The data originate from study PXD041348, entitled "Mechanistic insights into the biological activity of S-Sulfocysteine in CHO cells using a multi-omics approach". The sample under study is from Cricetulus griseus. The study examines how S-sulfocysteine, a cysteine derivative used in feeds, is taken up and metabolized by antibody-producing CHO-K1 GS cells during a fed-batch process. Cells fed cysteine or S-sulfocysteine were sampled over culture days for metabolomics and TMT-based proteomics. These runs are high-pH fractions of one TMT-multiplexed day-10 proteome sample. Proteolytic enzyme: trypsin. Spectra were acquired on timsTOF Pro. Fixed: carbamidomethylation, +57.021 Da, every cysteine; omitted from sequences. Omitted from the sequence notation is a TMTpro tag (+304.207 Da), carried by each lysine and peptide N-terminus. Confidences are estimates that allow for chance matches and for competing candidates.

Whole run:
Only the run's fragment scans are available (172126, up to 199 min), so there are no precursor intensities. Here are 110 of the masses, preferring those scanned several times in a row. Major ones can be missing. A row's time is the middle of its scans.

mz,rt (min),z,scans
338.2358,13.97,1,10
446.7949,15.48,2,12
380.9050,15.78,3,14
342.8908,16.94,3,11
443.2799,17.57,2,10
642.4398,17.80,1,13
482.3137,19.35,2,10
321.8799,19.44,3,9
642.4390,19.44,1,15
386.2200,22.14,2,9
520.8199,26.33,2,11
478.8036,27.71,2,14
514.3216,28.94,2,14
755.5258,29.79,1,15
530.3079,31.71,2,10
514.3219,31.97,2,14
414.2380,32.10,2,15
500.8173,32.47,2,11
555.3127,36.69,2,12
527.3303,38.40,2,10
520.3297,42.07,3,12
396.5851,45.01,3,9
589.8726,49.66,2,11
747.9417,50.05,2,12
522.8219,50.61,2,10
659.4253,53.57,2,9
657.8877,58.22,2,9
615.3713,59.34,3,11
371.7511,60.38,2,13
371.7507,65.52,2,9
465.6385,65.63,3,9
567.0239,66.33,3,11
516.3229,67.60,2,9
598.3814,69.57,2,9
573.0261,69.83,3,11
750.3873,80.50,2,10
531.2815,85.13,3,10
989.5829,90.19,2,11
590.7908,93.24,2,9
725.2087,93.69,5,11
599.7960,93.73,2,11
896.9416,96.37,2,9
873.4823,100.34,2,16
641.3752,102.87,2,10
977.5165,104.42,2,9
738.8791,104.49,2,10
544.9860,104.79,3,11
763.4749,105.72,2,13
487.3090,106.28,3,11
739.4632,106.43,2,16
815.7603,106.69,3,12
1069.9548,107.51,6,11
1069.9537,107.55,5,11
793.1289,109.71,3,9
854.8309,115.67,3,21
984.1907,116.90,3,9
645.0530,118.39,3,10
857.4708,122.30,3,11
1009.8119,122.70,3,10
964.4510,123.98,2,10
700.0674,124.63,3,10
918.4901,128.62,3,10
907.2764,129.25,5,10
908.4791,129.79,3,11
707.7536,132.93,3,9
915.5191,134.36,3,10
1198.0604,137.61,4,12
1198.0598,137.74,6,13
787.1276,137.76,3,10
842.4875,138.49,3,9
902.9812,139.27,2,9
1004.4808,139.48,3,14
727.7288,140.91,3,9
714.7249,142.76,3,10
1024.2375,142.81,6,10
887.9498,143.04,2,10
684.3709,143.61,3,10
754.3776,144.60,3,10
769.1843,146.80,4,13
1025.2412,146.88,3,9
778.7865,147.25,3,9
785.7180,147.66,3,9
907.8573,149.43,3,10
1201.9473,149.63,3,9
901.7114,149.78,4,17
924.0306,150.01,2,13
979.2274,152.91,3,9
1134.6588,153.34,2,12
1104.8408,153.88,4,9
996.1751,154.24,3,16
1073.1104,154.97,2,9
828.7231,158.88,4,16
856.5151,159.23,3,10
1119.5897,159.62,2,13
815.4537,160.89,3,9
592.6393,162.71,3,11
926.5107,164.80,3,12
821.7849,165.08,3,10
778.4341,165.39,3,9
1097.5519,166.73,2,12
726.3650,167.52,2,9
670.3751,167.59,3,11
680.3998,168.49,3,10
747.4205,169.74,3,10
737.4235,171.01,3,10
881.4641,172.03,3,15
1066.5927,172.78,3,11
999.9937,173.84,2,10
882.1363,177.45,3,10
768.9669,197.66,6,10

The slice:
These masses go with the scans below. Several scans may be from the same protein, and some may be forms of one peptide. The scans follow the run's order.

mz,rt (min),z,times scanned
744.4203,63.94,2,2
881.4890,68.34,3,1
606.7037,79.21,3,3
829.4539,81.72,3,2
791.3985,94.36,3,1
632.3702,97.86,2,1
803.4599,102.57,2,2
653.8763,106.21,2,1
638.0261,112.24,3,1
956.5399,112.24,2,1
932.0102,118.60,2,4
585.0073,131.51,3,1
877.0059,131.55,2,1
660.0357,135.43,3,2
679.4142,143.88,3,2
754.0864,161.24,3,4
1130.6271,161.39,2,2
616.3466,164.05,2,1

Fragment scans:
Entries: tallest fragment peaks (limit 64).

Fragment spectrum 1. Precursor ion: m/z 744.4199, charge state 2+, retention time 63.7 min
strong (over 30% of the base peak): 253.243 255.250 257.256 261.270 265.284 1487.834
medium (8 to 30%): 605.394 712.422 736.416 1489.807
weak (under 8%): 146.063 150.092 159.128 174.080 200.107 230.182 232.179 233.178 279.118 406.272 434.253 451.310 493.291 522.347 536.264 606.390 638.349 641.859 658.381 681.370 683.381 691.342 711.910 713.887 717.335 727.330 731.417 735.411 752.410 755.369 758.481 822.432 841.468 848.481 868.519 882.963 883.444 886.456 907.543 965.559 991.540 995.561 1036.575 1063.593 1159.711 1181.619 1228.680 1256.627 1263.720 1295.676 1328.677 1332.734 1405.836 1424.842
Match: TSTSAMPGK (0.35)
From: PH-interacting protein (Phip, A0A9J7GZL1), if the peptide is right
What each peak is: 493.291 -> b2, 605.394 -> y3, 681.370 -> b4, 735.411 -> p-H2O 2+, 752.410 -> b5, 883.444 -> b6, 995.561 -> y7, 1487.834 -> p

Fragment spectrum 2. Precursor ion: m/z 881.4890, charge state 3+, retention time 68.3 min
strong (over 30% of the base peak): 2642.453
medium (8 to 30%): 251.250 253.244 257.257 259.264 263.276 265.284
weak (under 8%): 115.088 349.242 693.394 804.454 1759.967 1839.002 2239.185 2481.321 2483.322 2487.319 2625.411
Match: VTNGQPQQTTGAASGGYIKR (0.60)
From: Synaptosomal-associated protein (A0A8C2N1W2), if the peptide is right
What each peak is: 804.454 -> b5, 1839.002 -> y15, 2239.185 -> y19, 2642.453 -> p

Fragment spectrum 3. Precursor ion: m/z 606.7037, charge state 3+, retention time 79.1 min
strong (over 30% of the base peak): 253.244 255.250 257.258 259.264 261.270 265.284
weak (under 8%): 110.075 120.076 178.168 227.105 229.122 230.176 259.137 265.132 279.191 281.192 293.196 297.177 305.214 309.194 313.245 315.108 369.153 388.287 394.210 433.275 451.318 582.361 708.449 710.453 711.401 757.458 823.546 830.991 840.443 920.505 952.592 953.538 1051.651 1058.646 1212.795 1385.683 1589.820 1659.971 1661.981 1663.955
Match: QKLEEMK (0.90)
From: Antigen peptide transporter 1 (Tap2, G3HQS9)
What each peak is: 305.214 -> cleaved tag, 433.275 -> b1, 451.318 -> y1, 582.361 -> y2, 711.401 -> y3, 840.443 -> y4, 953.538 -> y5

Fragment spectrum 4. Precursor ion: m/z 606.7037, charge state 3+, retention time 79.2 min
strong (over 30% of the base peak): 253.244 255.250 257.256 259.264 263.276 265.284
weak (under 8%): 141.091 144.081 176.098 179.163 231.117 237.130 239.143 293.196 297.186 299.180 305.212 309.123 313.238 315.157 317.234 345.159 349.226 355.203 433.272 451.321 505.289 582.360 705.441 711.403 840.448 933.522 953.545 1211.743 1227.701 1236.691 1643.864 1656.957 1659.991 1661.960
The same precursor as scan 3 and at about the same time. Recurring here: that scan's b1, y1, y2, y3 and y4.
Match: QKLEEMK (0.90)
From: Antigen peptide transporter 1 (Tap2, G3HQS9)
What each peak is: 305.212 -> cleaved tag, 433.272 -> b1, 451.321 -> y1, 582.360 -> y2, 711.403 -> y3, 840.448 -> y4

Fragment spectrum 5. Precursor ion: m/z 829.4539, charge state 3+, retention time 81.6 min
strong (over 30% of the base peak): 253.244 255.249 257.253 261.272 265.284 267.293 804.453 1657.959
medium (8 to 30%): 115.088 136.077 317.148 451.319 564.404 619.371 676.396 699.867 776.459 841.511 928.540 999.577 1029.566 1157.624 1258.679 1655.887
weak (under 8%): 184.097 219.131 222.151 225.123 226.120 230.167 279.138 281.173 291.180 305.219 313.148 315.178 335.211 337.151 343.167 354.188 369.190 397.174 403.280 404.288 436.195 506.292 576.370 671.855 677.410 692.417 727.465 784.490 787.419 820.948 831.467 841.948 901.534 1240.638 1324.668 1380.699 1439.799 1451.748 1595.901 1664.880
Match: VTNGQPQQTTGAASGGYIK (0.99)
From: Synaptosomal-associated protein (A0A8C2N1W2)
What each peak is: 136.077 -> imm(Y), 404.288 -> b1, 451.319 -> y1, 564.404 -> y2, 619.371 -> b3, 676.396 -> b4, 727.465 -> y3, 776.459 -> a5, 784.490 -> y4, 787.419 -> b5-NH3, 804.453 -> b5, 841.511 -> y5, 841.948 -> y14 2+, 928.540 -> y6, 999.577 -> y7, 1029.566 -> b7, 1157.624 -> b8, 1258.679 -> b9, 1439.799 -> y12-H2O, 1664.880 -> y14-H2O

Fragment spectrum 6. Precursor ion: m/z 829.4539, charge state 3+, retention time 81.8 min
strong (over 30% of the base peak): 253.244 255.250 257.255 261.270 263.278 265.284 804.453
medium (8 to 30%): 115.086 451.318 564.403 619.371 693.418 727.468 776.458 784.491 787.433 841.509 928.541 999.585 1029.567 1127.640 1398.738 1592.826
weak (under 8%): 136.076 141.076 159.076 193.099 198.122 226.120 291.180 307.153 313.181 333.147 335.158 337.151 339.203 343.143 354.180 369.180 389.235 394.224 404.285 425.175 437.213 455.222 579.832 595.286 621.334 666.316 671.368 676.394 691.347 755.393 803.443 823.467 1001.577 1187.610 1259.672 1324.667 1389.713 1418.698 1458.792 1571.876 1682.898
Same precursor as scan 5 and at about the same time. The peaks in common include scan 5's b7, y1, y2, y3, y4, y5, y6 and y7.
Match: VTNGQPQQTTGAASGGYIK (0.99)
From: Synaptosomal-associated protein (A0A8C2N1W2)
What each peak is: 136.076 -> imm(Y), 404.285 -> b1, 451.318 -> y1, 455.222 -> int(PQQT), 564.403 -> y2, 619.371 -> b3, 676.394 -> b4, 727.468 -> y3, 776.458 -> a5, 784.491 -> y4, 787.433 -> b5-NH3, 804.453 -> b5, 841.509 -> y5, 928.541 -> y6, 999.585 -> y7, 1029.567 -> b7, 1127.640 -> y9, 1398.738 -> b11-H2O, 1682.898 -> y14

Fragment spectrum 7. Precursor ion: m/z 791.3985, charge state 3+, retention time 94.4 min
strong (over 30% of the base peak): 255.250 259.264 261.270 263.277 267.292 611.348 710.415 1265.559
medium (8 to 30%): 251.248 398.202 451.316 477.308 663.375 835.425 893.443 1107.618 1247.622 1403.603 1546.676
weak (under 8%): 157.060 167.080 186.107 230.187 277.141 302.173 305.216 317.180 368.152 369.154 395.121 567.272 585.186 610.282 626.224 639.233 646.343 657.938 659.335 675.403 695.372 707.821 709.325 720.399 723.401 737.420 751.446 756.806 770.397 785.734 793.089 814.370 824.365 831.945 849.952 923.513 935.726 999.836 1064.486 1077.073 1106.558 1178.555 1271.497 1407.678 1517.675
Match: ATWGDGGDNSPSNVVCK (0.99)
From: Synaptosomal-associated protein (A0A8C2N1W2)
What each peak is: 398.202 -> int(PSNV), 451.316 -> y1, 477.308 -> b2, 611.348 -> y2, 646.343 -> y9-NH3 2+, 663.375 -> b3, 710.415 -> y3, 720.399 -> b4, 785.734 -> p-NH3 3+, 835.425 -> b5, 923.513 -> y5, 1064.486 -> b8, 1107.618 -> y7, 1178.555 -> b9, 1265.559 -> b10, 1546.676 -> b13-NH3

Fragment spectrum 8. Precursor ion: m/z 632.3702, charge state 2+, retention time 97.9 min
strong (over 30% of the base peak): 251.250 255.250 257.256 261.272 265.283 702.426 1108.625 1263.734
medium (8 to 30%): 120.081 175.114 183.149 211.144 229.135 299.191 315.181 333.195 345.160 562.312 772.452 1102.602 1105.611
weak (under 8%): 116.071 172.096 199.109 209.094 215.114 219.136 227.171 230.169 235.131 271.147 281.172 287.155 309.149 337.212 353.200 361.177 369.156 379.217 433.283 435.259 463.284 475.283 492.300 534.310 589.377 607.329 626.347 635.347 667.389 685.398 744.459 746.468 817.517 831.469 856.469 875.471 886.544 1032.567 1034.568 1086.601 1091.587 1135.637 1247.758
Match: QEPLLFGR (0.90)
From: Antigen peptide transporter 1 (Tap2, G3HQS9)
What each peak is: 120.081 -> imm(F), 215.114 -> y2-NH3, 534.310 -> a2, 562.312 -> b2, 685.398 -> y6-NH3, 702.426 -> y6, 744.459 -> a4, 772.452 -> b4, 831.469 -> y7, 1263.734 -> p

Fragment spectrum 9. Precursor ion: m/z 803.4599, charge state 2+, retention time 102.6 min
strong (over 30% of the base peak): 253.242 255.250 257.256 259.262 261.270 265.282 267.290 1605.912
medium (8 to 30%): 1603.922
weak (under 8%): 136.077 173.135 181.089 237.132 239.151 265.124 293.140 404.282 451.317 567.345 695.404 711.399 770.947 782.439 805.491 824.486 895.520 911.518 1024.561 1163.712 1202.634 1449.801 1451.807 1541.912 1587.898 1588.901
Match: VYQSLEMK (0.90)
From: Antigen peptide transporter 1 (Tap2, G3HQS9)
What each peak is: 136.077 -> imm(Y), 404.282 -> b1, 451.317 -> y1, 567.345 -> b2, 695.404 -> b3, 711.399 -> y3, 782.439 -> b4, 824.486 -> y4, 895.520 -> b5, 911.518 -> y5, 1024.561 -> b6, 1202.634 -> y7, 1605.912 -> p

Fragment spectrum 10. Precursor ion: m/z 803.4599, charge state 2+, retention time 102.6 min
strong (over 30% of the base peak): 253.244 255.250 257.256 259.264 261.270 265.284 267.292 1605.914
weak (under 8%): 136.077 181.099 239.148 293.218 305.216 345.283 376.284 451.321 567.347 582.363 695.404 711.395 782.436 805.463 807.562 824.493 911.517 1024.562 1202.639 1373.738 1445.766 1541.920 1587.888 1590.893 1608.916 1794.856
The same precursor as scan 9 and at about the same time. Recurring here: that scan's b3, b4, b6, y1, y3, y4, y5 and y7.
Match: VYQSLEMK (0.90)
From: Antigen peptide transporter 1 (Tap2, G3HQS9)
What each peak is: 136.077 -> imm(Y), 305.216 -> cleaved tag, 376.284 -> a1, 451.321 -> y1, 567.347 -> b2, 582.363 -> y2, 695.404 -> b3, 711.395 -> y3, 782.436 -> b4, 824.493 -> y4, 911.517 -> y5, 1024.562 -> b6, 1202.639 -> y7, 1605.914 -> p

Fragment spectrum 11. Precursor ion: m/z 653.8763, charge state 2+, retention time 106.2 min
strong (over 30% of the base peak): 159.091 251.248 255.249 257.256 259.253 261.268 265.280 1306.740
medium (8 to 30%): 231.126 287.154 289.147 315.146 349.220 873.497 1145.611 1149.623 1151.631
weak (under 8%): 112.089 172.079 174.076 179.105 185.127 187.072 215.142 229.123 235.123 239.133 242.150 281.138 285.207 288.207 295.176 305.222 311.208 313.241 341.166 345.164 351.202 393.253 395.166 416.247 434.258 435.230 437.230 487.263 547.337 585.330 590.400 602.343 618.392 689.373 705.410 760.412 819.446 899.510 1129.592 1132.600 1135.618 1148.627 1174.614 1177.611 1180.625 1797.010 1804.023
Match: ELASWGALR (0.90)
From: Antigen peptide transporter 1 (Tap2, G3HQS9)
What each peak is: 159.091 -> imm(W), 288.207 -> y2, 434.258 -> b1, 547.337 -> b2, 602.343 -> y5, 689.373 -> y6, 705.410 -> b4, 760.412 -> y7, 873.497 -> y8, 1306.740 -> p

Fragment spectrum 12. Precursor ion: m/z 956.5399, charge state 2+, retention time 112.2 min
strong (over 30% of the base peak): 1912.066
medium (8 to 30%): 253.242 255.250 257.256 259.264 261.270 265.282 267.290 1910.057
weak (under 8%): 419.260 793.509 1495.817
Match: NPTMEEITAVAK (0.60)
From: Antigen peptide transporter 1 (Tap2, G3HQS9), if the peptide is right
What each peak is: 419.260 -> b1, 793.509 -> y5, 1912.066 -> p

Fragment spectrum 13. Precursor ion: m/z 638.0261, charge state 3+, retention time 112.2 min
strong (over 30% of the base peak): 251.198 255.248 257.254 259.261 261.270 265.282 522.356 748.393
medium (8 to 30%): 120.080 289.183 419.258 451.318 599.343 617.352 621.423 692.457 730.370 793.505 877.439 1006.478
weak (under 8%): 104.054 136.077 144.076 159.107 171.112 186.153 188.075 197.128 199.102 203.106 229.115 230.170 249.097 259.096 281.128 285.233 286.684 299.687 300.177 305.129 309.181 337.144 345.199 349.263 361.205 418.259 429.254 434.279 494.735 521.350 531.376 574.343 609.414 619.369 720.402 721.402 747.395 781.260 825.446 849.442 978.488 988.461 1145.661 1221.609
Match: NPTMEEITAVAK (0.99)
From: Antigen peptide transporter 1 (Tap2, G3HQS9)
What each peak is: 104.054 -> imm(M), 419.258 -> b1, 451.318 -> y1, 522.356 -> y2, 599.343 -> b3-H2O, 617.352 -> b3, 621.423 -> y3, 692.457 -> y4, 720.402 -> a4, 748.393 -> b4, 793.505 -> y5, 849.442 -> a5, 877.439 -> b5, 978.488 -> a6, 988.461 -> b6-H2O, 1006.478 -> b6

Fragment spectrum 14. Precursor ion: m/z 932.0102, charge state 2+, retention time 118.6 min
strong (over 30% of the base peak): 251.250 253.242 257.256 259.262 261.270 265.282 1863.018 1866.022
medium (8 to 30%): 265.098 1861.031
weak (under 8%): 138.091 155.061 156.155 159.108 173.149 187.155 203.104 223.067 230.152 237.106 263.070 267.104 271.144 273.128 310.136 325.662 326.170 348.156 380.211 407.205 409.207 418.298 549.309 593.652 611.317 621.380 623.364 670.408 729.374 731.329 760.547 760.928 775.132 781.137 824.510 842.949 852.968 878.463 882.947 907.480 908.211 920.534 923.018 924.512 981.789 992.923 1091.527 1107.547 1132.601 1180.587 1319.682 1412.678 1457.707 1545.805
Match: IFTGSDDCLVK (0.60)
From: PH-interacting protein (Phip, A0A9J7GZL1), if the peptide is right
What each peak is: 418.298 -> b1, 907.480 -> b6-H2O, 920.534 -> y5-H2O, 923.018 -> p-H2O 2+, 1180.587 -> y8-NH3, 1412.678 -> b10, 1863.018 -> p

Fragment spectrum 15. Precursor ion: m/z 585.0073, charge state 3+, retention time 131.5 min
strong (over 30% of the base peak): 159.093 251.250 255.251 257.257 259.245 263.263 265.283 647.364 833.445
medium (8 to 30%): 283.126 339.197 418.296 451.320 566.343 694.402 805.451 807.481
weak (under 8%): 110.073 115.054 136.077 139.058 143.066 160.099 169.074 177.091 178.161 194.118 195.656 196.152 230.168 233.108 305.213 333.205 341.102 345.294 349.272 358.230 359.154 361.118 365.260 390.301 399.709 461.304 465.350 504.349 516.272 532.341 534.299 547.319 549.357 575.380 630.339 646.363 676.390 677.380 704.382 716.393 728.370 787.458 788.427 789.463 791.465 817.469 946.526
Match: INDWILQDK (0.99)
From: Antigen peptide transporter 1 (Tap2, G3HQS9)
What each peak is: 159.093 -> imm(W), 305.213 -> cleaved tag, 390.301 -> a1, 418.296 -> b1, 451.320 -> y1, 504.349 -> a2, 532.341 -> b2, 566.343 -> y2, 630.339 -> b3-NH3, 647.364 -> b3, 676.390 -> y3-H2O, 677.380 -> y3-NH3, 694.402 -> y3, 805.451 -> a4, 807.481 -> y4, 833.445 -> b4, 946.526 -> b5

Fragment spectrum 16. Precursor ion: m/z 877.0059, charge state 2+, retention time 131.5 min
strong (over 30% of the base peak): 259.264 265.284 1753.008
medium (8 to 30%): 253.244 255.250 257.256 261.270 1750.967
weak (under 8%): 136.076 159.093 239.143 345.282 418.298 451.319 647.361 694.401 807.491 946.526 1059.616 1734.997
Same neutral mass as scan 15, in a different charge state and at about the same time. Recurring here: that scan's b1, b3, b5, y1, y3 and y4.
Match: INDWILQDK (0.90)
From: Antigen peptide transporter 1 (Tap2, G3HQS9)
What each peak is: 159.093 -> imm(W), 418.298 -> b1, 451.319 -> y1, 647.361 -> b3, 694.401 -> y3, 807.491 -> y4, 946.526 -> b5, 1059.616 -> b6, 1753.008 -> p

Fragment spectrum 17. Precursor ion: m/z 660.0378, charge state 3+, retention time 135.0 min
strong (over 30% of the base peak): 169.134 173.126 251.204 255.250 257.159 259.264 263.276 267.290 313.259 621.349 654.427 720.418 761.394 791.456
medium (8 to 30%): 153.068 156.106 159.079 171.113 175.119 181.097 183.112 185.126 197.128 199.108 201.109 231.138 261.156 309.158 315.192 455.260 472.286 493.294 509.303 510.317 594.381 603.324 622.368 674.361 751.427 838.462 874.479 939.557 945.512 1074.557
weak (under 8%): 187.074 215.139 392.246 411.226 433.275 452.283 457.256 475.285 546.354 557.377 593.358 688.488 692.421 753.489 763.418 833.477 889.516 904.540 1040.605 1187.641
Match: STQVAIEALSAMPTVR (0.99)
From: Antigen peptide transporter 1 (Tap2, G3HQS9)
What each peak is: 175.119 -> y1, 257.159 -> y2-NH3, 392.246 -> b1, 455.260 -> y4-NH3, 472.286 -> y4, 475.285 -> b2-H2O, 493.294 -> b2, 593.358 -> a3, 603.324 -> y5, 621.349 -> b3, 674.361 -> y6, 692.421 -> a4, 720.418 -> b4, 761.394 -> y7, 791.456 -> b5, 874.479 -> y8, 904.540 -> b6, 945.512 -> y9, 1074.557 -> y10, 1187.641 -> y11

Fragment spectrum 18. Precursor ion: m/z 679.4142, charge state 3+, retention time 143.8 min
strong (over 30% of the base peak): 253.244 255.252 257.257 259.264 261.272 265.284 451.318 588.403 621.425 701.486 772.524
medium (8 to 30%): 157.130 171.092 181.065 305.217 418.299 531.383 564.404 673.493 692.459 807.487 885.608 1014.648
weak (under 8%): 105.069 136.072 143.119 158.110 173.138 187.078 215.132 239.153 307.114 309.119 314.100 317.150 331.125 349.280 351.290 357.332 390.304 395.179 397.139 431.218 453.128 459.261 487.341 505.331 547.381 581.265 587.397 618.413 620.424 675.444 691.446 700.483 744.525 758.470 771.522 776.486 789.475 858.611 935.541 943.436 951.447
Match: ILGLAIESQDAGIK (0.99)
From: Synaptosomal-associated protein (A0A8C2N1W2)
What each peak is: 331.125 -> int(SQD), 390.304 -> a1, 418.299 -> b1, 451.318 -> y1, 531.383 -> b2, 547.381 -> y2-NH3, 564.404 -> y2, 588.403 -> b3, 621.425 -> y3, 673.493 -> a4, 692.459 -> y4, 701.486 -> b4, 744.525 -> a5, 772.524 -> b5, 789.475 -> y5-H2O, 807.487 -> y5, 885.608 -> b6, 935.541 -> y6, 1014.648 -> b7

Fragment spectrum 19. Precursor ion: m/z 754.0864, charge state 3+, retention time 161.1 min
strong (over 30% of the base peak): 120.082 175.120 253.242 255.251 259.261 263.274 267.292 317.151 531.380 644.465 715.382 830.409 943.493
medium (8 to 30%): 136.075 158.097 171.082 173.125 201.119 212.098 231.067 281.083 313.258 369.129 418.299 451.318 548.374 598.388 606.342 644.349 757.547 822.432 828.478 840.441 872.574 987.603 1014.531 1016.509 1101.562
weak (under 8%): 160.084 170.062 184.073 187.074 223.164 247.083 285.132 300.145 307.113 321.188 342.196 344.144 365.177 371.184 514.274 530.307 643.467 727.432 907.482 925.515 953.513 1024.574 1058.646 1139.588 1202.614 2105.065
Match: LLILDDATSALDANNQLR (0.99)
From: Antigen peptide transporter 1 (Tap2, G3HQS9)
What each peak is: 175.120 -> y1, 344.144 -> int(LDD), 418.299 -> b1, 530.307 -> y4, 531.380 -> b2, 644.349 -> y5, 644.465 -> b3, 715.382 -> y6, 757.547 -> b4, 830.409 -> y7, 872.574 -> b5, 943.493 -> y8, 987.603 -> b6, 1014.531 -> y9, 1058.646 -> b7, 1101.562 -> y10, 1202.614 -> y11

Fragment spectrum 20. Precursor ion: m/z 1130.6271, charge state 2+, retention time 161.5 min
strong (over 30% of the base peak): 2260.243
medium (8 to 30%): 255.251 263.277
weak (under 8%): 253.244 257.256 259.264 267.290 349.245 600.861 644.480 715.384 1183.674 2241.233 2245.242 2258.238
Match: LLILDDATSALDANNQLR (0.60)
From: Antigen peptide transporter 1 (Tap2, G3HQS9), if the peptide is right
What each peak is: 715.384 -> y6, 2260.243 -> p

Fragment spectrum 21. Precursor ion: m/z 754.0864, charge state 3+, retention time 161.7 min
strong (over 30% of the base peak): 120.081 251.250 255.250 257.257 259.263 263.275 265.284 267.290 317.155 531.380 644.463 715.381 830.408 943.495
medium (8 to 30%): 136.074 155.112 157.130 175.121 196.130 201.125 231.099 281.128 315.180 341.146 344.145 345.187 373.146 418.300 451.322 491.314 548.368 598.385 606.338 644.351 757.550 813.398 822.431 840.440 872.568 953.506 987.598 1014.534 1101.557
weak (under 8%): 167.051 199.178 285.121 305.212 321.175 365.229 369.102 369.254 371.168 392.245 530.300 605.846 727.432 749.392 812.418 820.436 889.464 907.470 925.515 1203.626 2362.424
The same precursor as scan 19. Recurring here: scan 19's y1, y4, y5, y6, y7, y8, y9 and y10.
Match: LLILDDATSALDANNQLR (0.99)
From: Antigen peptide transporter 1 (Tap2, G3HQS9)
What each peak is: 175.121 -> y1, 305.212 -> cleaved tag, 344.145 -> int(LDD), 418.300 -> b1, 530.300 -> y4, 531.380 -> b2, 644.351 -> y5, 644.463 -> b3, 715.381 -> y6, 757.550 -> b4, 813.398 -> y7-NH3, 830.408 -> y7, 872.568 -> b5, 943.495 -> y8, 987.598 -> b6, 1014.534 -> y9, 1101.557 -> y10

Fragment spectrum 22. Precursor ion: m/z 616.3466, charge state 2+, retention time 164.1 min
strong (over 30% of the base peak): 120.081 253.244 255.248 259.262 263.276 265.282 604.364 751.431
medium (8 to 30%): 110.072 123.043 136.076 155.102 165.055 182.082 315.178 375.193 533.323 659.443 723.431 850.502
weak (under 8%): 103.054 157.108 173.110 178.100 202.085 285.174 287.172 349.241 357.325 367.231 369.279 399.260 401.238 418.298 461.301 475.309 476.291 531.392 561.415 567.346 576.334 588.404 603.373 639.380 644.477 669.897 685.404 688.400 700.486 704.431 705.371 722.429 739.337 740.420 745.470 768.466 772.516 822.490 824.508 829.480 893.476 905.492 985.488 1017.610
Match: LDAFVLSY (0.98)
From: Antigen peptide transporter 1 (Tap2, G3HQS9)
What each peak is: 120.081 -> imm(F), 136.076 -> imm(Y), 182.082 -> y1, 418.298 -> b1, 533.323 -> b2, 604.364 -> b3, 751.431 -> b4, 850.502 -> b5

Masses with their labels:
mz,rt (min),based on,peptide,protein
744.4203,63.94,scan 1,TSTSAMPGK (only a guess),"Phip, if the peptide is right"
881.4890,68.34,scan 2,VTNGQPQQTTGAASGGYIKR (uncertain),"Synaptosomal-associated protein (A0A8C2N1W2), if the peptide is right"
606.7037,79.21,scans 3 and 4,QKLEEMK,Tap2
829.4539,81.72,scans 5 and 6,VTNGQPQQTTGAASGGYIK,Synaptosomal-associated protein (A0A8C2N1W2)
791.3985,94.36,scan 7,ATWGDGGDNSPSNVVCK,Synaptosomal-associated protein (A0A8C2N1W2)
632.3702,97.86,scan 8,QEPLLFGR,Tap2
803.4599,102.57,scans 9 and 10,VYQSLEMK,Tap2
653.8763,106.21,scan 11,ELASWGALR,Tap2
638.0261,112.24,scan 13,NPTMEEITAVAK,Tap2
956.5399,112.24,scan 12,NPTMEEITAVAK (uncertain),"Tap2, if the peptide is right"
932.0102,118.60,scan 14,IFTGSDDCLVK (uncertain),"Phip, if the peptide is right"
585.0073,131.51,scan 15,INDWILQDK,Tap2
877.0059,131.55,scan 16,INDWILQDK,Tap2
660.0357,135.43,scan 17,STQVAIEALSAMPTVR,Tap2
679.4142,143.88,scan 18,ILGLAIESQDAGIK,Synaptosomal-associated protein (A0A8C2N1W2)
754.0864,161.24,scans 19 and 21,LLILDDATSALDANNQLR,Tap2
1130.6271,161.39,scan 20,LLILDDATSALDANNQLR (uncertain),"Tap2, if the peptide is right"
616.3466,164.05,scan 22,LDAFVLSY,Tap2

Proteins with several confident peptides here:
- Scans 3, 4, 8, 9, 10, 11, 13, 15, 16, 17, 19, 21 and 22: 9 peptides of Antigen peptide transporter 1 (Tap2, G3HQS9). These scans cover residues 91-99, 113-120, 187-195, 324-331, 339-354, 368-374, 562-569, 582-593 and 639-656 of its 725 residues. Scans 12 and 20 may belong here too.
- Scans 5, 6, 7 and 18: 3 peptides of Synaptosomal-associated protein (A0A8C2N1W2). These scans cover residues 27-40, 112-128 and 133-151 of its 221 residues. Scan 2 may belong here too.